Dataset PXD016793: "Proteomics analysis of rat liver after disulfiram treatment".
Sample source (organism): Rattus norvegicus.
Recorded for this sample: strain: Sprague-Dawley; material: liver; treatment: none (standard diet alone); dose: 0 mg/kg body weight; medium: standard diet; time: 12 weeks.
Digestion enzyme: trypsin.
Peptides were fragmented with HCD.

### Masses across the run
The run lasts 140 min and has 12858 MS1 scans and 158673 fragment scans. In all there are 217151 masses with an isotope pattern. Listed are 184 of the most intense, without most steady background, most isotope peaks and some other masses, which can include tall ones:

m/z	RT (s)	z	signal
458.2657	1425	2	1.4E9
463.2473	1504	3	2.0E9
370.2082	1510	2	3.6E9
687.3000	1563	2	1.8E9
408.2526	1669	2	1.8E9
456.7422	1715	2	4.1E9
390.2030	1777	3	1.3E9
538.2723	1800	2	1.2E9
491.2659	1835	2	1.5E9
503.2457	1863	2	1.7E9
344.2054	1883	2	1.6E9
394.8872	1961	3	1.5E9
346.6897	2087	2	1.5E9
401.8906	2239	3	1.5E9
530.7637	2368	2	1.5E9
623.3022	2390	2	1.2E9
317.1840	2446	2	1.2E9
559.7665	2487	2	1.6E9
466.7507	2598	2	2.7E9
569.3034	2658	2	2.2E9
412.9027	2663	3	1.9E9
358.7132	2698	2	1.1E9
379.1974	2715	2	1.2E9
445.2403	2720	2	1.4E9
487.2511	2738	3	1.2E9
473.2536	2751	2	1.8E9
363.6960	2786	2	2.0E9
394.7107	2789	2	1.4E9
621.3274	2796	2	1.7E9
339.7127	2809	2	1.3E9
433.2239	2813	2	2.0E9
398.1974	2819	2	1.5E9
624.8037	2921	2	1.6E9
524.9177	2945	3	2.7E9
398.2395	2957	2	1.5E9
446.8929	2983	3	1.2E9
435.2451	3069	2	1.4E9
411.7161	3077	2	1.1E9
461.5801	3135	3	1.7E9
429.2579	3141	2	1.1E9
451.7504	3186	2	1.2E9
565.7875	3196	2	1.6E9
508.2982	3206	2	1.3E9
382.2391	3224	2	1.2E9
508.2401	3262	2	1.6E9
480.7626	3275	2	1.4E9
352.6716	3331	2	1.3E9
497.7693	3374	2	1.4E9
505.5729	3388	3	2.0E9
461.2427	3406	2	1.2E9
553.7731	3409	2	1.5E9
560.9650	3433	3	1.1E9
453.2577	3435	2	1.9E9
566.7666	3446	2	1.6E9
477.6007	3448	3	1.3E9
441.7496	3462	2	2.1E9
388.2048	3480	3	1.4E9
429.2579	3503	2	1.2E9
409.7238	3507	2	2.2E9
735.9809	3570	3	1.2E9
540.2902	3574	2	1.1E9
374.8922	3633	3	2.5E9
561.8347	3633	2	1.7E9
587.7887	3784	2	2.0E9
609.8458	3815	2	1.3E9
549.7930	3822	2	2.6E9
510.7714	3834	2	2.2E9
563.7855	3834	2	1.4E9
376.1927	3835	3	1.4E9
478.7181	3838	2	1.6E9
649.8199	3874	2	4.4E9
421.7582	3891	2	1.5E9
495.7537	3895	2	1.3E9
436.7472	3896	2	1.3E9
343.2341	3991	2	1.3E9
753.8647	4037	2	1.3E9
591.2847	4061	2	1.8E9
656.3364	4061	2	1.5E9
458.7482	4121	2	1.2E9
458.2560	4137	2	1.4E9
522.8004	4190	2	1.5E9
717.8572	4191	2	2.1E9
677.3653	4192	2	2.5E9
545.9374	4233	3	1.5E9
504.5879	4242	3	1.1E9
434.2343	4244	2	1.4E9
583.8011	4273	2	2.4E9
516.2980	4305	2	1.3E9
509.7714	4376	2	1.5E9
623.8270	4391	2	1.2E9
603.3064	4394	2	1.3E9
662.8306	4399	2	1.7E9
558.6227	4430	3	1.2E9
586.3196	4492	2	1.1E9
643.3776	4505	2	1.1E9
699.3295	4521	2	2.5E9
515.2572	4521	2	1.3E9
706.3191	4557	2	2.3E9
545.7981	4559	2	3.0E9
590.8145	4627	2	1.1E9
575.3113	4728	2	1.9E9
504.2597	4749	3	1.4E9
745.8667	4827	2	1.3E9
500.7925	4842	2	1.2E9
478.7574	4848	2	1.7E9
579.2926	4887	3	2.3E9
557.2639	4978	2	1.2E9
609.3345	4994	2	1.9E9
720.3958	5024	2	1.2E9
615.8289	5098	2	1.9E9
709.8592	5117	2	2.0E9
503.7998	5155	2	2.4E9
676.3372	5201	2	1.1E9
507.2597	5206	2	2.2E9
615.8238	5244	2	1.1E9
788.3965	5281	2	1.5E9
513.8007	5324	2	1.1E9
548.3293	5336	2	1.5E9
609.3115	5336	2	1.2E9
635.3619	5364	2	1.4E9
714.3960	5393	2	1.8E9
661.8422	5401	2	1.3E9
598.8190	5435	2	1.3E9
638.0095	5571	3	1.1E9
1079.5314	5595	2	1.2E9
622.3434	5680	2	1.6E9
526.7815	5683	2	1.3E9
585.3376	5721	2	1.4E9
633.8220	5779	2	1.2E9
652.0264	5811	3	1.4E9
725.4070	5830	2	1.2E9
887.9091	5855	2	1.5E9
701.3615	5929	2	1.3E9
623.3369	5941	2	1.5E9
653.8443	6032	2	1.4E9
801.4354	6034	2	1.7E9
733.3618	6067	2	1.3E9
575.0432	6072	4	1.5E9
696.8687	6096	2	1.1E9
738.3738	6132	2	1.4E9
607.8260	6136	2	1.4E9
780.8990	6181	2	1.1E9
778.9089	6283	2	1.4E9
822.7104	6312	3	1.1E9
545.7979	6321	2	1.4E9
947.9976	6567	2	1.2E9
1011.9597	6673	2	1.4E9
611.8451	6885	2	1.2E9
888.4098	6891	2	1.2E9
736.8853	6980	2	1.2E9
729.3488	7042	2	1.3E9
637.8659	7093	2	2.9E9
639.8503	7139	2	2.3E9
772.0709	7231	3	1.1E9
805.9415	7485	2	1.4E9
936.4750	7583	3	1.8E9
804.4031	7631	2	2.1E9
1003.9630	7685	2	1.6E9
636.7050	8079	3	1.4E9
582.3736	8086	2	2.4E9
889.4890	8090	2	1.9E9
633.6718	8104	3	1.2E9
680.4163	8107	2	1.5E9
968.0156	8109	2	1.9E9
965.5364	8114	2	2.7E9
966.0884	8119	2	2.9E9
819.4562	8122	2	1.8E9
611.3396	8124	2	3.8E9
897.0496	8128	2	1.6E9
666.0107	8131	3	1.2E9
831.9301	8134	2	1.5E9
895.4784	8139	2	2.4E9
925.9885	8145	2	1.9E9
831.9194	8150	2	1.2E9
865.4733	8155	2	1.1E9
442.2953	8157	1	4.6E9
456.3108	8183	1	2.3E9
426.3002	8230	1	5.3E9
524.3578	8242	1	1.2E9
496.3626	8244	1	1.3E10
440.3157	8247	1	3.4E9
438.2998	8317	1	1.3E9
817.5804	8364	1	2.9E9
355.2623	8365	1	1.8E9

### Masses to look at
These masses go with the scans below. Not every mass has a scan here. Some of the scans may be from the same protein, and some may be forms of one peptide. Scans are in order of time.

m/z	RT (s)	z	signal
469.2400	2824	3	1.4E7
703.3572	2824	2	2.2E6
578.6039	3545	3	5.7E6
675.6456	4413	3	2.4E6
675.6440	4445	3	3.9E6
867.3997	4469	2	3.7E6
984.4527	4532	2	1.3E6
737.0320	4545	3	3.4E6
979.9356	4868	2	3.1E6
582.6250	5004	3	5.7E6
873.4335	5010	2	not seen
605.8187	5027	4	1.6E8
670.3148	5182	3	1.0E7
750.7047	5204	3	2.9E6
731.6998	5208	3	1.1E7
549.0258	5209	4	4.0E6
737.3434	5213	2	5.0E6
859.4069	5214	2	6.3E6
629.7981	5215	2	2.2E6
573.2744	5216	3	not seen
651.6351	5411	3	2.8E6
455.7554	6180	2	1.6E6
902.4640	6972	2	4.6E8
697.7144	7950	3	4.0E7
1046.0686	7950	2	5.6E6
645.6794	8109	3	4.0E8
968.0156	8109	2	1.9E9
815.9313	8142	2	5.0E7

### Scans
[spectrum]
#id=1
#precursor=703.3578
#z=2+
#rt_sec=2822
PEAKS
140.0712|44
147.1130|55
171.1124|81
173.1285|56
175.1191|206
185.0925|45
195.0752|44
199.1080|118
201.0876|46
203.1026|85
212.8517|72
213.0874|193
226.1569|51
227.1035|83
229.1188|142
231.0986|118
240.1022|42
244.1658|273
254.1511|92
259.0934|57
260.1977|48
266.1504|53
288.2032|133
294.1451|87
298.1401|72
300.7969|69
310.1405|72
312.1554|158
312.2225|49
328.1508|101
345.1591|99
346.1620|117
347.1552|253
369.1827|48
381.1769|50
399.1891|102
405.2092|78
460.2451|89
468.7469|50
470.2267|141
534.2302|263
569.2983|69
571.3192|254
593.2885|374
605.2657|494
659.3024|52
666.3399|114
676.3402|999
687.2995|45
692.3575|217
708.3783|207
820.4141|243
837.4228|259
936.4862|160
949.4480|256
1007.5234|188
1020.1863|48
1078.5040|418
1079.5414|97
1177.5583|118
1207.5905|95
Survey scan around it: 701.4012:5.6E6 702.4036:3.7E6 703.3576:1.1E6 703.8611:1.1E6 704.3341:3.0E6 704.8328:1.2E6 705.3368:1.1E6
Matches:
1. TPEAAVEHPEAVR, 0.99
From: Betaine--homocysteine S-methyltransferase 1 (Bhmt, O09171)
Peak annotations: 175.1191 = y1 | 571.3192 = y5 | 708.3783 = y6 | 837.4228 = y7 | 936.4862 = y8 | 468.7469 = y8^2 | 1007.5234 = y9 | 1207.5905 = y11 | 199.1080 = b2 | 328.1508 = b3 | 399.1891 = b4 | 470.2267 = b5 | 569.2983 = b6 | 310.1405 = b3-H2O | 381.1769 = b4-H2O | 171.1124 = a2 | 298.1401 = internal PEA

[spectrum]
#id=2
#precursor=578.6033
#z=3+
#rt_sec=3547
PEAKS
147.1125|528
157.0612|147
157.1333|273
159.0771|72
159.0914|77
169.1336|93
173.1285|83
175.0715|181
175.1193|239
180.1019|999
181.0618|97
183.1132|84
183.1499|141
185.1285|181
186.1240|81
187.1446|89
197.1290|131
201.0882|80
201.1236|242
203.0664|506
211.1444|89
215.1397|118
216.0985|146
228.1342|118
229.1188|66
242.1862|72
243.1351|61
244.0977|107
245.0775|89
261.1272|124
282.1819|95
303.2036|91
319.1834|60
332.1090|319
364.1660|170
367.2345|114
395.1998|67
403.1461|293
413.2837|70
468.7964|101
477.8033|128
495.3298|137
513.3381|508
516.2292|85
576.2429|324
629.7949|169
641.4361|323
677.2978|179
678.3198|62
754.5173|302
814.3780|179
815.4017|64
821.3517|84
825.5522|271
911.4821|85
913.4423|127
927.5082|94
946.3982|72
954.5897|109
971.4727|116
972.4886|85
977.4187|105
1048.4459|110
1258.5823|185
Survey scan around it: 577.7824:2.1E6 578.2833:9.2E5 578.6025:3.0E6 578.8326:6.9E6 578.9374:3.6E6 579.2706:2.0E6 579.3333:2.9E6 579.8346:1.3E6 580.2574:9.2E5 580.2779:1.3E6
Matches:
1. LM(ox)SQPLAYHTPDC(cam)GK, 0.99
From: a variant or close relative of Betaine--homocysteine S-methyltransferase 1 (Bhmt, O09171)
Peak annotations: 147.1125 = y1 | 364.1660 = y3 | 576.2429 = y5 | 677.2978 = y6 | 977.4187 = y8 | 1048.4459 = y9 | 1258.5823 = y11 | 629.7949 = y11^2 | 261.1272 = b2 | 186.1240 = y2-H2O | 197.1290 = b2-CH4SO

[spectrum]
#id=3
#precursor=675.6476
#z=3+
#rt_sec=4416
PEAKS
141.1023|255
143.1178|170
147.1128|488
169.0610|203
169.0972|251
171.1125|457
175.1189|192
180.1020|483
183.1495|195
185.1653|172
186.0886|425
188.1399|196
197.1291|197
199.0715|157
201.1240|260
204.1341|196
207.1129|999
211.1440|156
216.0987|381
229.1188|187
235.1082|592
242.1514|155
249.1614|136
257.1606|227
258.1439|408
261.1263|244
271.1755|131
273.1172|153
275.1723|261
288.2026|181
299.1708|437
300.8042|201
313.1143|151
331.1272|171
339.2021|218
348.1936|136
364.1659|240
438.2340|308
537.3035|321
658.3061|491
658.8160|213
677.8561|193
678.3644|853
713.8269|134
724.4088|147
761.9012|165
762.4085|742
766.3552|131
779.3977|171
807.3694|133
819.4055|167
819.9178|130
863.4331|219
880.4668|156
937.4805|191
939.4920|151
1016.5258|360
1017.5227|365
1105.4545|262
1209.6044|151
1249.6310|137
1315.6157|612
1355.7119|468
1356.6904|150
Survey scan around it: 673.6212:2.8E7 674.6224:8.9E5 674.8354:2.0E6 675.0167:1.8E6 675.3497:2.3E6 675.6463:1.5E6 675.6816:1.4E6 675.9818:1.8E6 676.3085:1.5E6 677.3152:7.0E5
Matches:
1. AYLM(ox)SQPLAYH(cam)TPDC(cam)GK, 0.65
From: a variant or close relative of Betaine--homocysteine S-methyltransferase 1 (Bhmt, O09171), if the peptide is right
Peak annotations: 147.1128 = y1 | 204.1341 = y2 | 364.1659 = y3 | 1105.4545 = y9 | 1315.6157 = y11 | 658.3061 = y11^2 | 235.1082 = b2 | 348.1936 = b3 | 807.3694 = b7 | 713.8269 = y12-NH3^2 | 207.1129 = a2 | 339.2021 = internal QPL

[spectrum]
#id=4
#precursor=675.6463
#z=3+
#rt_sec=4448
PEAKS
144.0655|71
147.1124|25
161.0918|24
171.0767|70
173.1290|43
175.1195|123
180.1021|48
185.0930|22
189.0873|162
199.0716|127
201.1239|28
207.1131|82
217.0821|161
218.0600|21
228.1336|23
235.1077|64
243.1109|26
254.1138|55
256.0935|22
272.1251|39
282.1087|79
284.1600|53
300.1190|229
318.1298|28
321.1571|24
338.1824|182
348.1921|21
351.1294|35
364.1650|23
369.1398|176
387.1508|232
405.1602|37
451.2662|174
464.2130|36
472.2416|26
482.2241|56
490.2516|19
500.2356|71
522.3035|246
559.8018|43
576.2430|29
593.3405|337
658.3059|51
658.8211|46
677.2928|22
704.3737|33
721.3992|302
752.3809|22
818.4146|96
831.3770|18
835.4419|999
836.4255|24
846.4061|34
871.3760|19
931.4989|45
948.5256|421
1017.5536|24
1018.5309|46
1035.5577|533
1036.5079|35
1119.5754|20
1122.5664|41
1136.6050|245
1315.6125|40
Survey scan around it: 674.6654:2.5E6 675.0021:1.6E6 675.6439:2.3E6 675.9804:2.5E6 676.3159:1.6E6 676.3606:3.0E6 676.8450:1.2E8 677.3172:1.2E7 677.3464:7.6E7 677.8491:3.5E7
Matches:
1. AYLM(ox)SQPLAYH(cam)TPDC(cam)GK, 0.40
From: a variant or close relative of Betaine--homocysteine S-methyltransferase 1 (Bhmt, O09171), if the peptide is right
Peak annotations: 147.1124 = y1 | 364.1650 = y3 | 576.2430 = y5 | 677.2928 = y6 | 871.3760 = y7 | 1315.6125 = y11 | 658.3059 = y11^2 | 235.1077 = b2 | 348.1921 = b3 | 831.3770 = b14^2 | 207.1131 = a2

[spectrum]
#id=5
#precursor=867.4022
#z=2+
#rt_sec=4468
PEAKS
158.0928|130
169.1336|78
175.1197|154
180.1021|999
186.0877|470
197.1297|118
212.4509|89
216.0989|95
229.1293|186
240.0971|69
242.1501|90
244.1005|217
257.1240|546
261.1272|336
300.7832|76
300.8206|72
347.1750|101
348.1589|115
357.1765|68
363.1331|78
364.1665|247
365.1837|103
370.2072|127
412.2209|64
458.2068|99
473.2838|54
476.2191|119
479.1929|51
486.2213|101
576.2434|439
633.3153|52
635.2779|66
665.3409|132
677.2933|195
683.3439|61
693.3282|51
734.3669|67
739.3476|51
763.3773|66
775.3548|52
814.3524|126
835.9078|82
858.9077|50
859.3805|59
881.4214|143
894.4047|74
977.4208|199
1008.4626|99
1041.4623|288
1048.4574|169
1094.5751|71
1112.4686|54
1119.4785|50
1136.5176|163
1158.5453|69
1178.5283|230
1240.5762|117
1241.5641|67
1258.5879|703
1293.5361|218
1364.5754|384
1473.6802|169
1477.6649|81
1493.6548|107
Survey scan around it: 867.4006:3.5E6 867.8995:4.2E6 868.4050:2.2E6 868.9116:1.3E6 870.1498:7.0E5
Same neutral mass as scan 2, at another charge, but 15 min later. Recurring here: scan 2's b2, y3, y5, y6, y8, y9 and y11.
Matches:
1. LM(ox)SQPLAYHTPDC(cam)GK, 0.99
From: a variant or close relative of Betaine--homocysteine S-methyltransferase 1 (Bhmt, O09171)
Peak annotations: 364.1665 = y3 | 479.1929 = y4 | 576.2434 = y5 | 677.2933 = y6 | 814.3524 = y7 | 977.4208 = y8 | 1048.4574 = y9 | 1258.5879 = y11 | 1473.6802 = y13 | 261.1272 = b2 | 348.1589 = b3 | 476.2191 = b4 | 1240.5762 = y11-H2O | 1241.5641 = y11-NH3 | 197.1297 = b2-CH4SO | 412.2209 = b4-CH4SO | 458.2068 = b4-H2O | 363.1331 = internal M(ox)SQ

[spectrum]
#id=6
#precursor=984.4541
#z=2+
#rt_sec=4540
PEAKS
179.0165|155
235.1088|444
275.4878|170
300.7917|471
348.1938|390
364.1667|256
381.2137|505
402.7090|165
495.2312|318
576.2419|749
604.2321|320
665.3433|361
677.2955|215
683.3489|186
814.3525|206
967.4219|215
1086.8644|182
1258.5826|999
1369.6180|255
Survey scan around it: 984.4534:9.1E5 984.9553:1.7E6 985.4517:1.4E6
Against scan 5, this peptide measures about 234.10 Da heavier. Recurring here: scan 5's y3, y5, y6, y7 and y11. Moved by the same mass: scan 5's b2 to 495.2312 (b4 here).
Matches:
1. AYLM(ox)SQPLAYHTPDC(cam)GK, 0.99
From: a variant or close relative of Betaine--homocysteine S-methyltransferase 1 (Bhmt, O09171)
Peak annotations: 364.1667 = y3 | 576.2419 = y5 | 677.2955 = y6 | 814.3525 = y7 | 1258.5826 = y11 | 235.1088 = b2 | 348.1938 = b3 | 495.2312 = b4 | 1369.6180 = y12-NH3

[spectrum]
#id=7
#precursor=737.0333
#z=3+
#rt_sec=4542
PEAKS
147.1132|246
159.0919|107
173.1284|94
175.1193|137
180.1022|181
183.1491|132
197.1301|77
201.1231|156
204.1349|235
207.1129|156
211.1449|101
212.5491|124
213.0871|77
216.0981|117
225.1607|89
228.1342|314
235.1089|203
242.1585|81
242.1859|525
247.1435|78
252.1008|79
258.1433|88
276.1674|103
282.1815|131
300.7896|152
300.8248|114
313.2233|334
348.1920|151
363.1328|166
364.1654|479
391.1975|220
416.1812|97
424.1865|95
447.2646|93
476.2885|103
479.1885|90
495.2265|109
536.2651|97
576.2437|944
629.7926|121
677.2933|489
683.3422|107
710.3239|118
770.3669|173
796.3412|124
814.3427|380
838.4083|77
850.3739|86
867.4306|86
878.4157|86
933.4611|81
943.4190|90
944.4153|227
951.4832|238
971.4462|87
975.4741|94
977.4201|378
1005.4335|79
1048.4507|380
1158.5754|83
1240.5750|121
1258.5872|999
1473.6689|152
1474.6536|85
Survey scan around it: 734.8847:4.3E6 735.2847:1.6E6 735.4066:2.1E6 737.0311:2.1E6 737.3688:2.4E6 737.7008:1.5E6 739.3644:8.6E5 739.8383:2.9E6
Against scan 6, the neutral mass is about 241.18 Da heavier. The peaks in common include that scan's y3, y5, y6, y7 and y11. Shifted by that mass: that scan's b2 to 476.2885 (b4 here).
Matches:
1. LKAYLM(ox)SQPLAYHTPDC(cam)GK, 0.99
From: a variant or close relative of Betaine--homocysteine S-methyltransferase 1 (Bhmt, O09171)
Peak annotations: 147.1132 = y1 | 204.1349 = y2 | 364.1654 = y3 | 479.1885 = y4 | 576.2437 = y5 | 677.2933 = y6 | 814.3427 = y7 | 977.4201 = y8 | 1048.4507 = y9 | 1258.5872 = y11 | 629.7926 = y11^2 | 1473.6689 = y13 | 242.1859 = b2 | 313.2233 = b3 | 476.2885 = b4 | 951.4832 = b8 | 796.3412 = y7-H2O | 1240.5750 = y11-H2O | 225.1607 = b2-NH3 | 183.1491 = internal PL-CO | 207.1129 = internal AY-CO | 211.1449 = internal PL | 213.0871 = internal PD | 216.0981 = internal SQ | 235.1089 = internal AY | 282.1815 = internal PLA | 348.1920 = internal AYL | 363.1328 = internal M(ox)SQ | 424.1865 = internal YLM(ox) | 495.2265 = internal AYLM(ox)

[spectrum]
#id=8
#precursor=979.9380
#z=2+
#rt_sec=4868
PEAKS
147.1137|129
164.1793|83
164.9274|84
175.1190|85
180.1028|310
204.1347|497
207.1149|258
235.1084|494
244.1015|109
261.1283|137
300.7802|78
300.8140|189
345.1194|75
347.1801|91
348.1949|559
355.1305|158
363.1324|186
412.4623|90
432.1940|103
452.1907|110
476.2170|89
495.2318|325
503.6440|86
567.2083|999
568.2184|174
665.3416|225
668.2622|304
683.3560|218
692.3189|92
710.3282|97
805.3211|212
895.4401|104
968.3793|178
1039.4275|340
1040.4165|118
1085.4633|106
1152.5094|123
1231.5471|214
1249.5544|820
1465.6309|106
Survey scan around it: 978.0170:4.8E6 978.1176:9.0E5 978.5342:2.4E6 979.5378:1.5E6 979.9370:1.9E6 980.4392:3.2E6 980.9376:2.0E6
Against scan 6, the neutral mass is about 9.03 Da lighter. Shared peaks include that scan's b2, b3 and b4. Moved by the same mass: scan 6's y3 to 355.1305, y5 to 567.2083, y6 to 668.2622, y7 to 805.3211, y11 to 1249.5544.
Matches:
1. AYLM(ox)SQPLAYHTPDC(triox)GK, 0.90
From: a variant or close relative of Betaine--homocysteine S-methyltransferase 1 (Bhmt, O09171)
Peak annotations: 147.1137 = y1 | 204.1347 = y2 | 355.1305 = y3 | 567.2083 = y5 | 668.2622 = y6 | 805.3211 = y7 | 968.3793 = y8 | 1039.4275 = y9 | 1152.5094 = y10 | 1249.5544 = y11 | 235.1084 = b2 | 348.1949 = b3 | 495.2318 = b4 | 710.3282 = b6 | 1231.5471 = y11-H2O | 692.3189 = b6-H2O | 207.1149 = a2 | 261.1283 = internal LM(ox) | 476.2170 = internal LM(ox)SQ | 683.3560 = internal PLAYHT

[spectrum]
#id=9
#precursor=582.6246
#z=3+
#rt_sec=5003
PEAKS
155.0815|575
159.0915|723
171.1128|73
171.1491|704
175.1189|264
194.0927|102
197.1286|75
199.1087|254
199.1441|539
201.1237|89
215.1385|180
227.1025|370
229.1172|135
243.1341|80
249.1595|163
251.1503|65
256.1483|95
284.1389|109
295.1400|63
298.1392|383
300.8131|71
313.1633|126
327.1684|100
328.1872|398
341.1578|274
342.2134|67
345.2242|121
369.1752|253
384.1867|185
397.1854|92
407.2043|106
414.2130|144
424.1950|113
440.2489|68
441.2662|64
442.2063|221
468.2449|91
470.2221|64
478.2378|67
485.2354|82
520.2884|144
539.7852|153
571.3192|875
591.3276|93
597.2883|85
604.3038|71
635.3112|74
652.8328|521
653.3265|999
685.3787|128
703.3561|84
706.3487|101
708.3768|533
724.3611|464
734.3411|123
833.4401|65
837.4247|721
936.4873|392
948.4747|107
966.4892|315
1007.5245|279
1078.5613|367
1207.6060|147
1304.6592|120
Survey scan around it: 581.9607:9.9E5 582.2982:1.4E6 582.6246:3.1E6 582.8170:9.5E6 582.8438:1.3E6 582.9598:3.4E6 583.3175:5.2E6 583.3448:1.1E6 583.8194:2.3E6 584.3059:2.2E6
Against scan 1, this peptide measures about 340.15 Da heavier. Shared peaks include that scan's y1, y5, y6, y7, y8, y9 and y11.
Matches:
1. GPWTPEAAVEHPEAVR, 0.99
From: Betaine--homocysteine S-methyltransferase 1 (Bhmt, O09171)
Peak annotations: 175.1189 = y1 | 345.2242 = y3 | 571.3192 = y5 | 708.3768 = y6 | 837.4247 = y7 | 936.4873 = y8 | 1007.5245 = y9 | 1078.5613 = y10 | 539.7852 = y10^2 | 1207.6060 = y11 | 604.3038 = y11^2 | 1304.6592 = y12 | 652.8328 = y12^2 | 703.3561 = y13^2 | 155.0815 = b2 | 341.1578 = b3 | 442.2063 = b4 | 424.1950 = b4-H2O | 313.1633 = a3 | 414.2130 = a4 | 171.1128 = internal AV | 199.1087 = internal TP | 201.1237 = internal VE-CO | 227.1025 = internal PE | 229.1172 = internal VE | 284.1389 = internal PW | 298.1392 = internal PEA | 369.1752 = internal PEAA | 468.2449 = internal PEAAV | 597.2883 = internal PEAAVE | 159.0915 = immonium W

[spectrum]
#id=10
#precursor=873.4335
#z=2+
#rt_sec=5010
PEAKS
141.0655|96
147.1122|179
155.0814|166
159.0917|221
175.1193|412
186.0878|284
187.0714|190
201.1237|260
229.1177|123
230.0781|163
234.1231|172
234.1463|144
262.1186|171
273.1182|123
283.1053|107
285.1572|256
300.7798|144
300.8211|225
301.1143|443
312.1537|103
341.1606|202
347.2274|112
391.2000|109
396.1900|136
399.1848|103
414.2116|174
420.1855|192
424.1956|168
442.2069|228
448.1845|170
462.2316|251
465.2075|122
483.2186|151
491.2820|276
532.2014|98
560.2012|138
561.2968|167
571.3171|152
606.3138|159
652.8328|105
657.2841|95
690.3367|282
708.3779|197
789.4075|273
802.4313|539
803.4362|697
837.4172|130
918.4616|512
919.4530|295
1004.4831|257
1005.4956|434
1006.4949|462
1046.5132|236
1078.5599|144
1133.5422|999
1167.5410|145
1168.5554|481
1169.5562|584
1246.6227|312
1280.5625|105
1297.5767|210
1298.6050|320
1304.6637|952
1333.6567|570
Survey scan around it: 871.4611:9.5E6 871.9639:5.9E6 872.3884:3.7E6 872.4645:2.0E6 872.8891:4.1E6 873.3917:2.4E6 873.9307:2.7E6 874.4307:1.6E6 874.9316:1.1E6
The same neutral mass as scan 9, at another charge and at about the same time. The peaks in common include scan 9's b4, y1, y5, y6, y7, y10, y12 and y12^2.
Matches:
1. GPWTPEAAVEHPEAVR, 0.99
From: Betaine--homocysteine S-methyltransferase 1 (Bhmt, O09171)
Peak annotations: 175.1193 = y1 | 571.3171 = y5 | 708.3779 = y6 | 837.4172 = y7 | 1078.5599 = y10 | 1304.6637 = y12 | 652.8328 = y12^2 | 155.0814 = b2 | 341.1606 = b3 | 442.2069 = b4 | 919.4530 = y8-NH3 | 424.1956 = b4-H2O | 414.2116 = a4 | 399.1848 = internal TPEA | 159.0917 = immonium W

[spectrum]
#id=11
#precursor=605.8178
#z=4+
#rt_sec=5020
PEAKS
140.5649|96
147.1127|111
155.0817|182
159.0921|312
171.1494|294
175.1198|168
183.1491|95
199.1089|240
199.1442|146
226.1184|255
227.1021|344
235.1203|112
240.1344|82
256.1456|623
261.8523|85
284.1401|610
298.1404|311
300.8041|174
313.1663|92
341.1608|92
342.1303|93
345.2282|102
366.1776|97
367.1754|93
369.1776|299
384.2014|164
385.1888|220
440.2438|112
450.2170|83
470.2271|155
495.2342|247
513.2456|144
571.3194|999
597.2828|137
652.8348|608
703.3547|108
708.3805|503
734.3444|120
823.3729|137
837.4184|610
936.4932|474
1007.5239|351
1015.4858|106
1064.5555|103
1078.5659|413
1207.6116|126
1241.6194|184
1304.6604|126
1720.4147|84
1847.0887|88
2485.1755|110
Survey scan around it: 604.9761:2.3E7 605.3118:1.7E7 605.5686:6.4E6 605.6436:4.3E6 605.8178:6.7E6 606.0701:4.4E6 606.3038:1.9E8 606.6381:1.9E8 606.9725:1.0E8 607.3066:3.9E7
Against scan 10, the neutral mass is about 674.39 Da heavier. The peaks in common include that scan's y1, y5, y6, y7, y10, y12 and y12^2.
Matches:
1. RGYVKAGPWTPEAAVEHPEAVR, 0.99
From: Betaine--homocysteine S-methyltransferase 1 (Bhmt, O09171)
Peak annotations: 175.1198 = y1 | 345.2282 = y3 | 571.3194 = y5 | 708.3805 = y6 | 837.4184 = y7 | 936.4932 = y8 | 1007.5239 = y9 | 1078.5659 = y10 | 1207.6116 = y11 | 1304.6604 = y12 | 652.8348 = y12^2 | 703.3547 = y13^2 | 155.0817 = internal GP | 199.1089 = internal TP | 226.1184 = internal AGP | 227.1021 = internal PE | 235.1203 = internal HP | 256.1456 = internal PW-CO | 284.1401 = internal PW | 298.1404 = internal PEA | 341.1608 = internal GPW | 366.1776 = internal VEH | 367.1754 = internal PWT-H2O | 369.1776 = internal PEAA | 385.1888 = internal PWT | 159.0921 = immonium W

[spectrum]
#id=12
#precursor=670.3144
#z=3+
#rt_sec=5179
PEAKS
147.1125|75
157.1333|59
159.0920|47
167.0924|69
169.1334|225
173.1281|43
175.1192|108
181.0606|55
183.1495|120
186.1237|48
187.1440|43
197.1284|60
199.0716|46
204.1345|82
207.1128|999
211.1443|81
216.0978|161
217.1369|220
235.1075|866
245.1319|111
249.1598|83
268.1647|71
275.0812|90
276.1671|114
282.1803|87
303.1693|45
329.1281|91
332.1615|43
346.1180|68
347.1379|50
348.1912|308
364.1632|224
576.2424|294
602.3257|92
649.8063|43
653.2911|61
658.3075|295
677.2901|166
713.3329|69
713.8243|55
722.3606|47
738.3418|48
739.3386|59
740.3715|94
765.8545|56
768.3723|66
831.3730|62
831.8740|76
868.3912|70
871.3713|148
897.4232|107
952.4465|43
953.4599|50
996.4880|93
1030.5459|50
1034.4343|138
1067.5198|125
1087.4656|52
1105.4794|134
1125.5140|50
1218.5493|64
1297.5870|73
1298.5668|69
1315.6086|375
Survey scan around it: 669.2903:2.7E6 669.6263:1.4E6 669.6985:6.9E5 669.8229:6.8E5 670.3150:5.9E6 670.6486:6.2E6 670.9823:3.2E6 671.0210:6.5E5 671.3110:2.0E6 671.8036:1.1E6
Compared with scan 6, this peptide measures about 41.03 Da heavier. Recurring here: scan 6's b2, b3, y3, y5 and y6.
Matches:
1. AYLMSQPLAYH(cam)TPDC(cam)GK, 0.75
From: a variant or close relative of Betaine--homocysteine S-methyltransferase 1 (Bhmt, O09171), if the peptide is right
Peak annotations: 147.1125 = y1 | 204.1345 = y2 | 364.1632 = y3 | 576.2424 = y5 | 677.2901 = y6 | 871.3713 = y7 | 1034.4343 = y8 | 1105.4794 = y9 | 1218.5493 = y10 | 1315.6086 = y11 | 658.3075 = y11^2 | 765.8545 = y13^2 | 831.3730 = y14^2 | 235.1075 = b2 | 348.1912 = b3 | 186.1237 = y2-H2O | 347.1379 = y3-NH3 | 1087.4656 = y9-H2O | 1297.5870 = y11-H2O | 713.3329 = y12-H2O^2 | 713.8243 = y12-NH3^2 | 207.1128 = a2 | 183.1495 = internal PL-CO | 211.1443 = internal PL | 216.0978 = internal SQ | 217.1369 = internal LM-CO | 245.1319 = internal LM | 282.1803 = internal PLA | 332.1615 = internal LMS | 740.3715 = internal PLAYH(cam)T | 831.8740 = y14^2+i

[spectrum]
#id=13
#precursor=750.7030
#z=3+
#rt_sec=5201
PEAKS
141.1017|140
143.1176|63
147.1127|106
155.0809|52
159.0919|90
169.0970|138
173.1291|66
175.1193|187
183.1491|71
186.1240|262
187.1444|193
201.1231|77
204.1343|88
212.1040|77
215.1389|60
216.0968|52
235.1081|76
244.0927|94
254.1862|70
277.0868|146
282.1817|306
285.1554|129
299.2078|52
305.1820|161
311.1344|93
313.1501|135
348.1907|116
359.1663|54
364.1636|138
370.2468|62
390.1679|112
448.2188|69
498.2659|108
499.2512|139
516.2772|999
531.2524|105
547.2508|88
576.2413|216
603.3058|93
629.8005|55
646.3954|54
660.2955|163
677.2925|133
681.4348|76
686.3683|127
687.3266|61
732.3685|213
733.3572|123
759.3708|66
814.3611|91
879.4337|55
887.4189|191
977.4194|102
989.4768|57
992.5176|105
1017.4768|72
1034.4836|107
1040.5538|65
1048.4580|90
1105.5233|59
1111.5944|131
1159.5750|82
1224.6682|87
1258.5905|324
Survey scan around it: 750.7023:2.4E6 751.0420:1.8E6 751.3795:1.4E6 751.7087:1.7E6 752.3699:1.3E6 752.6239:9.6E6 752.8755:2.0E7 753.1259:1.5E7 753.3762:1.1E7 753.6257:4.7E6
Matches:
1. LK(cam)AYLMSQPLAYHTPDC(cam)GK, 0.45
2. (cam)-LKAYLMSQPLAYHTPDC(cam)GK, 0.30
From: a variant or close relative of Betaine--homocysteine S-methyltransferase 1 (Bhmt, O09171), if the peptide is right
Peak annotations (first sequence): 147.1127 = y1 | 204.1343 = y2 | 364.1636 = y3 | 576.2413 = y5 | 677.2925 = y6 | 814.3611 = y7 | 977.4194 = y8 | 1048.4580 = y9 | 1258.5905 = y11 | 629.8005 = y11^2 | 299.2078 = b2 | 370.2468 = b3 | 646.3954 = b5 | 992.5176 = b8 | 186.1240 = y2-H2O | 282.1817 = b2-NH3 | 141.1017 = b2-H2O^2 | 516.2772 = b4-NH3 | 313.1501 = internal SQP | 348.1907 = internal AYL

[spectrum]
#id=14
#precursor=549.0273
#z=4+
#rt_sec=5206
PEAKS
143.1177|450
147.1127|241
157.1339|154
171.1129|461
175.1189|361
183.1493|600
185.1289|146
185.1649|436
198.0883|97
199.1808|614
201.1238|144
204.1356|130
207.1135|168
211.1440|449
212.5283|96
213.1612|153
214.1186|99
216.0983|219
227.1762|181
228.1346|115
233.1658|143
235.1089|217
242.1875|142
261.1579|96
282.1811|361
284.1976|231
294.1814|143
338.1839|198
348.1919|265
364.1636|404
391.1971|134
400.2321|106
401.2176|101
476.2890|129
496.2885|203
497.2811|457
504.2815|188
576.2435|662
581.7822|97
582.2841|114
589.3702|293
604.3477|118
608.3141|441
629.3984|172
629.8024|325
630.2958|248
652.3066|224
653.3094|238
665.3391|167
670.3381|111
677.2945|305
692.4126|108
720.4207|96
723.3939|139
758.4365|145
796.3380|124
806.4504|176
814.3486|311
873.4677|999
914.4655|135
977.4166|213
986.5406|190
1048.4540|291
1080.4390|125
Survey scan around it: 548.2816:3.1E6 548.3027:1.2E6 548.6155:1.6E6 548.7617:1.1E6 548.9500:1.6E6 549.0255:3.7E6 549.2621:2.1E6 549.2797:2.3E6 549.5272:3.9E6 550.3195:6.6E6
Relative to scan 7, the neutral mass is about 16.00 Da lighter. Shared peaks include scan 7's y2, y3, y5, y6, y7, y8, y9 and y11^2.
Matches:
1. LKAYLMSQPLAYHTPDC(cam)GK, 0.99
From: a variant or close relative of Betaine--homocysteine S-methyltransferase 1 (Bhmt, O09171)
Peak annotations: 147.1127 = y1 | 204.1356 = y2 | 364.1636 = y3 | 576.2435 = y5 | 677.2945 = y6 | 814.3486 = y7 | 977.4166 = y8 | 1048.4540 = y9 | 629.8024 = y11^2 | 242.1875 = b2 | 476.2890 = b4 | 589.3702 = b5 | 720.4207 = b6 | 796.3380 = y7-H2O | 282.1811 = internal PLA | 348.1919 = internal AYL

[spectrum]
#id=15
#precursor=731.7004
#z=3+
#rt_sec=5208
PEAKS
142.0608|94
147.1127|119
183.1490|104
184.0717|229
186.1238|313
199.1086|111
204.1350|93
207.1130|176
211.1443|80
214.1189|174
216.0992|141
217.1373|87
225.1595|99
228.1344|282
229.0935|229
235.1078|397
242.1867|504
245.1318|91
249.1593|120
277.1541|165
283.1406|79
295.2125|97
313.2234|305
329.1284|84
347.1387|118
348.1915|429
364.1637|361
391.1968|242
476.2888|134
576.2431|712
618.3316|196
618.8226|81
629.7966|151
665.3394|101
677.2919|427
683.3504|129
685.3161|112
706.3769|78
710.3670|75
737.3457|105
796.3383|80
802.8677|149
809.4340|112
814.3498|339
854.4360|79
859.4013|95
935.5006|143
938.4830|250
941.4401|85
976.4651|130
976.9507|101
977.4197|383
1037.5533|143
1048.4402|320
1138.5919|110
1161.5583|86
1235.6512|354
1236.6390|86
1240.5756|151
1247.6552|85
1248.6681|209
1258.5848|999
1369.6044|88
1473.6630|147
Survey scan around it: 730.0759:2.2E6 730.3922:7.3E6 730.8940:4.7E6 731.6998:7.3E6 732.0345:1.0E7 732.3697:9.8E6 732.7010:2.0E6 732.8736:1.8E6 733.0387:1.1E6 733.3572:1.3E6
The same neutral mass as scan 14, in a different charge state and at about the same time. Recurring here: scan 14's y2, y3, y5, y6, y7, y8, y9 and y11^2.
Matches:
1. LKAYLMSQPLAYHTPDC(cam)GK, 0.99
From: a variant or close relative of Betaine--homocysteine S-methyltransferase 1 (Bhmt, O09171)
Peak annotations: 147.1127 = y1 | 204.1350 = y2 | 364.1637 = y3 | 576.2431 = y5 | 677.2919 = y6 | 814.3498 = y7 | 977.4197 = y8 | 1048.4402 = y9 | 1161.5583 = y10 | 1258.5848 = y11 | 629.7966 = y11^2 | 1473.6630 = y13 | 737.3457 = y13^2 | 802.8677 = y14^2 | 859.4013 = y15^2 | 976.4651 = y17^2 | 242.1867 = b2 | 313.2234 = b3 | 476.2888 = b4 | 935.5006 = b8 | 809.4340 = b14^2 | 186.1238 = y2-H2O | 347.1387 = y3-NH3 | 796.3383 = y7-H2O | 1240.5756 = y11-H2O | 1369.6044 = y12-NH3 | 685.3161 = y12-NH3^2 | 225.1595 = b2-NH3 | 295.2125 = b3-H2O | 183.1490 = internal PL-CO | 199.1086 = internal TP | 207.1130 = internal AY-CO | 211.1443 = internal PL | 216.0992 = internal SQ | 217.1373 = internal LM-CO | 235.1078 = internal AY | 245.1318 = internal LM | 249.1593 = internal YL-CO | 277.1541 = internal YL | 348.1915 = internal AYL | 683.3504 = internal PLAYHT

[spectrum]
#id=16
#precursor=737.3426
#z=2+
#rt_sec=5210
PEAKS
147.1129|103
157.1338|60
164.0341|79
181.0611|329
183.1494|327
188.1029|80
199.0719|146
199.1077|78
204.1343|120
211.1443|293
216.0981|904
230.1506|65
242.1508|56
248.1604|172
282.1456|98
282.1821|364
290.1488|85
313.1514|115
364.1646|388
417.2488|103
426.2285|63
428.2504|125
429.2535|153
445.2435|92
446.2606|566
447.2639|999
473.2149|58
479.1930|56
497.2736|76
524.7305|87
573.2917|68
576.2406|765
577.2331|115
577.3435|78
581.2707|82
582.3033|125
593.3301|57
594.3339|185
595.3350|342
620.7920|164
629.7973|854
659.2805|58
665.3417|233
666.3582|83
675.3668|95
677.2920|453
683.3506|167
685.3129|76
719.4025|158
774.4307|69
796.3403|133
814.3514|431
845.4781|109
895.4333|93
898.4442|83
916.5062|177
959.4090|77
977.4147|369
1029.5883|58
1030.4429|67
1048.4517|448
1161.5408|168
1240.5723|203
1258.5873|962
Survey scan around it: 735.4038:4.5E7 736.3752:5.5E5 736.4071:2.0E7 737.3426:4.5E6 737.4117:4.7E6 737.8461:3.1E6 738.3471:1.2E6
Relative to scan 15, the neutral mass is about 719.41 Da lighter. Recurring here: scan 15's y5, y6, y7, y8, y9, y10, y11 and y11^2. Moved by the same mass: scan 15's b8 to 216.0981 (b2 here).
Matches:
1. SQPLAYHTPDC(cam)GK, 0.99
From: a variant or close relative of Betaine--homocysteine S-methyltransferase 1 (Bhmt, O09171)
Peak annotations: 147.1129 = y1 | 204.1343 = y2 | 364.1646 = y3 | 479.1930 = y4 | 576.2406 = y5 | 677.2920 = y6 | 814.3514 = y7 | 977.4147 = y8 | 1048.4517 = y9 | 524.7305 = y9^2 | 1161.5408 = y10 | 581.2707 = y10^2 | 1258.5873 = y11 | 629.7973 = y11^2 | 216.0981 = b2 | 313.1514 = b3 | 497.2736 = b5 | 898.4442 = b8 | 659.2805 = y6-H2O | 796.3403 = y7-H2O | 959.4090 = y8-H2O | 1030.4429 = y9-H2O | 1240.5723 = y11-H2O | 620.7920 = y11-H2O^2 | 685.3129 = y12-NH3^2 | 199.0719 = b2-NH3 | 188.1029 = a2 | 183.1494 = internal PL-CO | 199.1077 = internal TP | 211.1443 = internal PL | 282.1821 = internal PLA | 445.2435 = internal PLAY | 473.2149 = internal AYHT | 582.3033 = internal PLAYH | 683.3506 = internal PLAYHT

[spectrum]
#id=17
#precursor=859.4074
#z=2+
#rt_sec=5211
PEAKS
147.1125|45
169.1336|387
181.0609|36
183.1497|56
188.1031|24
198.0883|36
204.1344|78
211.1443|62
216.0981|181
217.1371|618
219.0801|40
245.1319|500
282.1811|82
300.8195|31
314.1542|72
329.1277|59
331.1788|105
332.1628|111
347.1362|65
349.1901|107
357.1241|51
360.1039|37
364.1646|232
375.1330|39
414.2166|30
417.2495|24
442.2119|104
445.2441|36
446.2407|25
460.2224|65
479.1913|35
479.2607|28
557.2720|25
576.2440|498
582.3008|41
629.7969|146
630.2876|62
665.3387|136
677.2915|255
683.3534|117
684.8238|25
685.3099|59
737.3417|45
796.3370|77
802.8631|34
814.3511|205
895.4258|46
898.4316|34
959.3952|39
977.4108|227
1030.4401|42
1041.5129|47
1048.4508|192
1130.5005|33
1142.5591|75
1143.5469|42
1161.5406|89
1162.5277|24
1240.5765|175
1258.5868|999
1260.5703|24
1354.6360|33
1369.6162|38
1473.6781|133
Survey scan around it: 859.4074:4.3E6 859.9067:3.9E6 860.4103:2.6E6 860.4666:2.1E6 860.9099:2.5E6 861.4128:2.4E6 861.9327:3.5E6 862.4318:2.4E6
Against scan 2, the neutral mass is about 15.99 Da lighter. Shared peaks include scan 2's y1, y3, y5, y6, y8, y9, y11 and y11^2. Moved by the same mass: scan 2's b2 to 245.1319.
Matches:
1. LMSQPLAYHTPDC(cam)GK, 0.99
From: a variant or close relative of Betaine--homocysteine S-methyltransferase 1 (Bhmt, O09171)
Peak annotations: 147.1125 = y1 | 204.1344 = y2 | 364.1646 = y3 | 479.1913 = y4 | 576.2440 = y5 | 677.2915 = y6 | 814.3511 = y7 | 977.4108 = y8 | 1048.4508 = y9 | 1161.5406 = y10 | 1258.5868 = y11 | 629.7969 = y11^2 | 1473.6781 = y13 | 737.3417 = y13^2 | 802.8631 = y14^2 | 245.1319 = b2 | 332.1628 = b3 | 460.2224 = b4 | 557.2720 = b5 | 1041.5129 = b9 | 1142.5591 = b10 | 1354.6360 = b12 | 347.1362 = y3-NH3 | 796.3370 = y7-H2O | 959.3952 = y8-H2O | 1030.4401 = y9-H2O | 1240.5765 = y11-H2O | 1369.6162 = y12-NH3 | 684.8238 = y12-H2O^2 | 685.3099 = y12-NH3^2 | 314.1542 = b3-H2O | 442.2119 = b4-H2O | 217.1371 = a2 | 183.1497 = internal PL-CO | 188.1031 = internal SQ-CO | 198.0883 = internal SQ-H2O | 211.1443 = internal PL | 216.0981 = internal SQ | 219.0801 = internal MS | 282.1811 = internal PLA | 445.2441 = internal PLAY | 582.3008 = internal PLAYH | 683.3534 = internal PLAYHT

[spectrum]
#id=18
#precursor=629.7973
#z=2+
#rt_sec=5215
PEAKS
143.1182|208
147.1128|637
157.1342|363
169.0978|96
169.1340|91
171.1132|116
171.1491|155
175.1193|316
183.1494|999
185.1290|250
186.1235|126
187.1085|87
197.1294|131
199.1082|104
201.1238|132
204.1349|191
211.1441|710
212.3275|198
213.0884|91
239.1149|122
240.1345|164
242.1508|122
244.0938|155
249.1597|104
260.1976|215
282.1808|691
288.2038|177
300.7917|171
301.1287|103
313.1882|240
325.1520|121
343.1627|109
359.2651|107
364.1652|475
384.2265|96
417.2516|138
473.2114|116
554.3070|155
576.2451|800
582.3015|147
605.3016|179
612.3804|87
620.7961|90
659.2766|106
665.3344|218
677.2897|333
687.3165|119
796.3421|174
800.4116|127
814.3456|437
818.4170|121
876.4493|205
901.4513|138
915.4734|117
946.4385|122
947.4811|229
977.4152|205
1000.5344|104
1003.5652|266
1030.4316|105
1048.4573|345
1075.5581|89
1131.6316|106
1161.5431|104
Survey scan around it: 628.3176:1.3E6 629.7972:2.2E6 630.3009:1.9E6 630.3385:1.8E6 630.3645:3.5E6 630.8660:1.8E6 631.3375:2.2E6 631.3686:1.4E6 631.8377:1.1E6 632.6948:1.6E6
Compared with scan 16, the neutral mass is about 215.09 Da lighter. The two peak together, so the shorter may have broken off the longer in the ion source. Shared peaks include that scan's y2, y3, y5, y6, y7, y8, y9 and y10. Shifted by that mass: scan 16's b5 to 282.1808 (b3 here).
Matches:
1. PLAYHTPDC(cam)GK, 0.99
From: a variant or close relative of Betaine--homocysteine S-methyltransferase 1 (Bhmt, O09171)
Peak annotations: 147.1128 = y1 | 204.1349 = y2 | 364.1652 = y3 | 576.2451 = y5 | 677.2897 = y6 | 814.3456 = y7 | 977.4152 = y8 | 1048.4573 = y9 | 1161.5431 = y10 | 211.1441 = b2 | 282.1808 = b3 | 582.3015 = b5 | 186.1235 = y2-H2O | 187.1085 = y2-NH3 | 659.2766 = y6-H2O | 796.3421 = y7-H2O | 1030.4316 = y9-H2O | 665.3344 = b6-H2O | 183.1494 = a2 | 554.3070 = a5 | 620.7961 = parent-H2O^2 | 157.1342 = internal LA-CO | 171.1132 = internal TP-CO | 185.1290 = internal LA | 199.1082 = internal TP | 213.0884 = internal PD | 239.1149 = internal HT | 301.1287 = internal YH | 473.2114 = internal AYHT

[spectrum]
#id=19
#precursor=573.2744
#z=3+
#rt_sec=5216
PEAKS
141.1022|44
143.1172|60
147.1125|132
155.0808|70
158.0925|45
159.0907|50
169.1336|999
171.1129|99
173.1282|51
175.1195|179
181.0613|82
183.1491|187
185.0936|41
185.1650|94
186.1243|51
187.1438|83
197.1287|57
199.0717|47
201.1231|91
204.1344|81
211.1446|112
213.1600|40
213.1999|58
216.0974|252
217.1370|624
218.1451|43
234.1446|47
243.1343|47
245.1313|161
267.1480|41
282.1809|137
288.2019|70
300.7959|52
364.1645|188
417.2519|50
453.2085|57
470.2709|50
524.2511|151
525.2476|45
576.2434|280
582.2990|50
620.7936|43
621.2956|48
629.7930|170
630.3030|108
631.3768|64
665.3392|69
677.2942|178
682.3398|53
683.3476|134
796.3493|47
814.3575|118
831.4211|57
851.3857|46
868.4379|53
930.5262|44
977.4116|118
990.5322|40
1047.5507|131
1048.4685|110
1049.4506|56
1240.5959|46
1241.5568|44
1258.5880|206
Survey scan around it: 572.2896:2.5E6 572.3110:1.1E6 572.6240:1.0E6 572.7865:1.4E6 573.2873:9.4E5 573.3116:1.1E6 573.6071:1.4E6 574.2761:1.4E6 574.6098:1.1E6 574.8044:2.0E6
Same neutral mass as scan 17, in a different charge state and at about the same time. Shared peaks include scan 17's y2, y3, y5, y6, y7, y8, y11 and y11^2.
Matches:
1. LMSQPLAYHTPDC(cam)GK, 0.99
From: a variant or close relative of Betaine--homocysteine S-methyltransferase 1 (Bhmt, O09171)
Peak annotations: 147.1125 = y1 | 204.1344 = y2 | 364.1645 = y3 | 576.2434 = y5 | 677.2942 = y6 | 814.3575 = y7 | 977.4116 = y8 | 1258.5880 = y11 | 629.7930 = y11^2 | 245.1313 = b2 | 186.1243 = y2-H2O | 1241.5568 = y11-NH3 | 620.7936 = y11-H2O^2 | 217.1370 = a2 | 282.1809 = internal PLA | 582.2990 = internal PLAYH | 683.3476 = internal PLAYHT | 621.2956 = y11-H2O^2+i

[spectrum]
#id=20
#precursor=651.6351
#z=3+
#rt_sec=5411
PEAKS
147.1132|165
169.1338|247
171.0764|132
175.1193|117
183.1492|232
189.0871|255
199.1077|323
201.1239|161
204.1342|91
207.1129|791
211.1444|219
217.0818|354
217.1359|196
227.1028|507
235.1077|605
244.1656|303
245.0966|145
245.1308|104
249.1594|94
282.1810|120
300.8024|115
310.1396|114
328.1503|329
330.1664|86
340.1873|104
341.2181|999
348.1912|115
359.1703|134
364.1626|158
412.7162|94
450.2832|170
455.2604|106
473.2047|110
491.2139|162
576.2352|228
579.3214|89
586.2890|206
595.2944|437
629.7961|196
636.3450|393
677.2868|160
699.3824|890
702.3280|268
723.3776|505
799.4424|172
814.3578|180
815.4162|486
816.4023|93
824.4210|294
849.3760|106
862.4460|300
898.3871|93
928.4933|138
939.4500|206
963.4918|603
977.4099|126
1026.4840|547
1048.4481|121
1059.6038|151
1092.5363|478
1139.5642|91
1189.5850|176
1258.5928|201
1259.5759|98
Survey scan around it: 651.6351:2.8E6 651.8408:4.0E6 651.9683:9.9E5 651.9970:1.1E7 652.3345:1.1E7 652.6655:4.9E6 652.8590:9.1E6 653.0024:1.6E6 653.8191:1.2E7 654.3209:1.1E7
Relative to scan 6, this peptide measures about 15.01 Da lighter. Shared peaks include scan 6's b2, b3, y3, y5, y6, y7 and y11.
Matches:
1. AYLMSQ(deam)PLAYHTPDC(cam)GK, 0.80
2. AYLMSQPLAYHTPDC(cam)GK via the M+1 peak, 0.15
From: a variant or close relative of Betaine--homocysteine S-methyltransferase 1 (Bhmt, O09171)
Peak annotations (first sequence): 147.1132 = y1 | 204.1342 = y2 | 364.1626 = y3 | 576.2352 = y5 | 677.2868 = y6 | 814.3578 = y7 | 977.4099 = y8 | 1048.4481 = y9 | 1258.5928 = y11 | 629.7961 = y11^2 | 235.1077 = b2 | 348.1912 = b3 | 1139.5642 = b10 | 1259.5759 = b11-NH3 | 207.1129 = a2 | 282.1810 = internal PLA | 340.1873 = internal Q(deam)PL

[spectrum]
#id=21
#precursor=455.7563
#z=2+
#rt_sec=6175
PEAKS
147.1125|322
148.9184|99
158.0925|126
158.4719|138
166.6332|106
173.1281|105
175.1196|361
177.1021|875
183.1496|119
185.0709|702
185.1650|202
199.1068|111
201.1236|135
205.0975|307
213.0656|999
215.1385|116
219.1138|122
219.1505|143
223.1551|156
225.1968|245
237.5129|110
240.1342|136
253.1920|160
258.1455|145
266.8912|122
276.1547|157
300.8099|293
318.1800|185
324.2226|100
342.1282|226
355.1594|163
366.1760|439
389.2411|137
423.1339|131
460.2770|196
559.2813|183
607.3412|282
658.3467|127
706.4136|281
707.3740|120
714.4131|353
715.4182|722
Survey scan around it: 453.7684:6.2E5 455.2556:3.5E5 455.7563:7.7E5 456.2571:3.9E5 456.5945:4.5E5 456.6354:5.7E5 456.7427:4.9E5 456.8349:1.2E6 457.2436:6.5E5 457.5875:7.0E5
Matches:
1. GFVFALEK, 0.99
From: Betaine--homocysteine S-methyltransferase 1 (Bhmt, O09171)
Peak annotations: 147.1125 = y1 | 276.1547 = y2 | 389.2411 = y3 | 460.2770 = y4 | 607.3412 = y5 | 706.4136 = y6 | 205.0975 = b2 | 258.1455 = y2-H2O | 177.1021 = a2 | 318.1800 = internal VFA

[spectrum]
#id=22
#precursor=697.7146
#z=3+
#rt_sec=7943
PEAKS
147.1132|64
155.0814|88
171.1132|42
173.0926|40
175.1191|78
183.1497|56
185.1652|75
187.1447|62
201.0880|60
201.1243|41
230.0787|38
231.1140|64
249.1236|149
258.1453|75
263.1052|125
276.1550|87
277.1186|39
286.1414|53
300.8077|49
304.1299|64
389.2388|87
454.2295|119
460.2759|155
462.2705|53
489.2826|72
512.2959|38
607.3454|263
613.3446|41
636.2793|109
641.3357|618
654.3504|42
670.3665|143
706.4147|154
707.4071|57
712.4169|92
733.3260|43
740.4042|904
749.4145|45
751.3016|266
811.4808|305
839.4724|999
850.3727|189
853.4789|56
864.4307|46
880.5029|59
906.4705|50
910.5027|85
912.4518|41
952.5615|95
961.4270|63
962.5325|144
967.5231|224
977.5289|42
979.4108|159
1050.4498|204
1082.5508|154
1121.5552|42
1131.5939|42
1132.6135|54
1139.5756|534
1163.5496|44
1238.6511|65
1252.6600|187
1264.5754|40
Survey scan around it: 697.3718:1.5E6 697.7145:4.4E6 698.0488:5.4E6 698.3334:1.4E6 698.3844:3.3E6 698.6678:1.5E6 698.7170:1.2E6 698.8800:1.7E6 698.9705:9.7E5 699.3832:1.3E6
Relative to scan 21, this peptide measures about 1180.62 Da heavier. Recurring here: scan 21's y1, y2, y3, y4, y5 and y6.
Matches:
1. RLNAGEVVIGDGGFVFALEK, 0.99
From: Betaine--homocysteine S-methyltransferase 1 (Bhmt, O09171)
Peak annotations: 147.1132 = y1 | 276.1550 = y2 | 389.2388 = y3 | 460.2759 = y4 | 607.3454 = y5 | 706.4147 = y6 | 853.4789 = y7 | 910.5027 = y8 | 967.5231 = y9 | 1082.5508 = y10 | 1139.5756 = y11 | 1252.6600 = y12 | 512.2959 = b5 | 641.3357 = b6 | 740.4042 = b7 | 839.4724 = b8 | 952.5615 = b9 | 1238.6511 = b13 | 258.1453 = y2-H2O | 1121.5552 = y11-H2O | 613.3446 = a6 | 811.4808 = a8 | 171.1132 = internal IG | 230.0787 = internal GDG | 286.1414 = internal GEV

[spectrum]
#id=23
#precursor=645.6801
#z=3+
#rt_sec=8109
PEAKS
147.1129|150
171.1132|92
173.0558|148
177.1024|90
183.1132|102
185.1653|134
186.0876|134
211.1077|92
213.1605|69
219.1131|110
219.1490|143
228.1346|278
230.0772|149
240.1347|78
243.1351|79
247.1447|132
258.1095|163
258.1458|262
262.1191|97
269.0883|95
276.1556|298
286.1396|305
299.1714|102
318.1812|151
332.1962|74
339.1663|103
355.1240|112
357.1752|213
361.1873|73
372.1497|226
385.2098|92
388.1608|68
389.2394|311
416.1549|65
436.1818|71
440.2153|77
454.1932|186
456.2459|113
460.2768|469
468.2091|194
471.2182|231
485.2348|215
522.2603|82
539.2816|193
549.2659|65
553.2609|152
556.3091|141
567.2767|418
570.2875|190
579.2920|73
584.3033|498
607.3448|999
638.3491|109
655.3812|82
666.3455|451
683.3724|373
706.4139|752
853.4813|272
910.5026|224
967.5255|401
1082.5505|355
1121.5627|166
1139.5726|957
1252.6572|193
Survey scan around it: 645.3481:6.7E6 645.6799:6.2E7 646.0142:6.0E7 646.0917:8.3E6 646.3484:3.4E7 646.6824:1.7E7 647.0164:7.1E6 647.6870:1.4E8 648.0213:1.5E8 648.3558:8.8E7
Relative to scan 22, this peptide measures about 156.10 Da lighter. Shared peaks include scan 22's y3, y4, y5, y6, y8, y9, y11 and y12. Moved by the same mass: scan 22's b6 to 485.2348 (b5 here), b7 to 584.3033 (b6 here), b8 to 683.3724 (b7 here), b13 to 1082.5505 (b12 here).
Matches:
1. LNAGEVVIGDGGFVFALEK, 0.99
From: Betaine--homocysteine S-methyltransferase 1 (Bhmt, O09171)
Peak annotations: 147.1129 = y1 | 276.1556 = y2 | 389.2394 = y3 | 460.2768 = y4 | 607.3448 = y5 | 706.4139 = y6 | 910.5026 = y8 | 967.5255 = y9 | 1139.5726 = y11 | 570.2875 = y11^2 | 1252.6572 = y12 | 228.1346 = b2 | 299.1714 = b3 | 485.2348 = b5 | 584.3033 = b6 | 683.3724 = b7 | 853.4813 = b9 | 1082.5505 = b12 | 258.1458 = y2-H2O | 1121.5627 = y11-H2O | 211.1077 = b2-NH3 | 339.1663 = b4-NH3 | 468.2091 = b5-NH3 | 567.2767 = b6-NH3 | 666.3455 = b7-NH3 | 556.3091 = a6 | 655.3812 = a7 | 171.1132 = internal IG | 173.0558 = internal GD | 185.1653 = internal VI-CO | 186.0876 = internal NA | 213.1605 = internal VI | 219.1131 = internal FA | 219.1490 = internal FV-CO | 230.0772 = internal GDG | 243.1351 = internal LE | 247.1447 = internal FV | 258.1095 = internal AGE | 262.1191 = internal GGF | 286.1396 = internal GEV | 318.1812 = internal VFA | 332.1962 = internal FAL | 357.1752 = internal AGEV | 361.1873 = internal GGFV | 372.1497 = internal NAGE | 385.2098 = internal GEVV

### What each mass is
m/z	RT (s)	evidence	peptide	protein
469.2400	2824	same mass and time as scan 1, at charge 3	TPEAAVEHPEAVR	Bhmt
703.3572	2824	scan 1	TPEAAVEHPEAVR	Bhmt
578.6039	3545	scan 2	LM(ox)SQPLAYHTPDC(cam)GK	a variant or close relative of Bhmt
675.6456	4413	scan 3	AYLM(ox)SQPLAYH(cam)TPDC(cam)GK (uncertain)	a variant or close relative of Bhmt, if the peptide is right
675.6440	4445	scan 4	AYLM(ox)SQPLAYH(cam)TPDC(cam)GK (only a guess)	a variant or close relative of Bhmt, if the peptide is right
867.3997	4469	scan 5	LM(ox)SQPLAYHTPDC(cam)GK	a variant or close relative of Bhmt
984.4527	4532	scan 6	AYLM(ox)SQPLAYHTPDC(cam)GK	a variant or close relative of Bhmt
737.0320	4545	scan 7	LKAYLM(ox)SQPLAYHTPDC(cam)GK	a variant or close relative of Bhmt
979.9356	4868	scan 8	AYLM(ox)SQPLAYHTPDC(triox)GK	a variant or close relative of Bhmt
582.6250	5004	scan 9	GPWTPEAAVEHPEAVR	Bhmt
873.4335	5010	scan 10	GPWTPEAAVEHPEAVR	Bhmt
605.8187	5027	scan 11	RGYVKAGPWTPEAAVEHPEAVR	Bhmt
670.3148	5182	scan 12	AYLMSQPLAYH(cam)TPDC(cam)GK (uncertain)	a variant or close relative of Bhmt, if the peptide is right
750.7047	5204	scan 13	LK(cam)AYLMSQPLAYHTPDC(cam)GK (only a guess)	a variant or close relative of Bhmt, if the peptide is right
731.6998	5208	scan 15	LKAYLMSQPLAYHTPDC(cam)GK	a variant or close relative of Bhmt
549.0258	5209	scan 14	LKAYLMSQPLAYHTPDC(cam)GK	a variant or close relative of Bhmt
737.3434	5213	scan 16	SQPLAYHTPDC(cam)GK	a variant or close relative of Bhmt
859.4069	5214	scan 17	LMSQPLAYHTPDC(cam)GK	a variant or close relative of Bhmt
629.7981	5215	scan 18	PLAYHTPDC(cam)GK	a variant or close relative of Bhmt
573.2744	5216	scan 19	LMSQPLAYHTPDC(cam)GK	a variant or close relative of Bhmt
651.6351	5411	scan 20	AYLMSQ(deam)PLAYHTPDC(cam)GK (uncertain)	a variant or close relative of Bhmt
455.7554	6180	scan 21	GFVFALEK	Bhmt
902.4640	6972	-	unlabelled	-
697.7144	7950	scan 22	RLNAGEVVIGDGGFVFALEK	Bhmt
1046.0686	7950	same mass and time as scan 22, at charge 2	RLNAGEVVIGDGGFVFALEK	Bhmt
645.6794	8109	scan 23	LNAGEVVIGDGGFVFALEK	Bhmt
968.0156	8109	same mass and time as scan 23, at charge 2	LNAGEVVIGDGGFVFALEK	Bhmt
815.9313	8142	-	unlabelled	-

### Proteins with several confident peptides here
- Scans 1, 2, 5, 6, 7, 8, 9, 10, 11, 14, 15, 16, 17, 18, 19, 20, 21, 22 and 23: 11 peptides of Betaine--homocysteine S-methyltransferase 1 (Bhmt, O09171) or of its close relatives. Scans 3, 4, 12 and 13 may belong here too.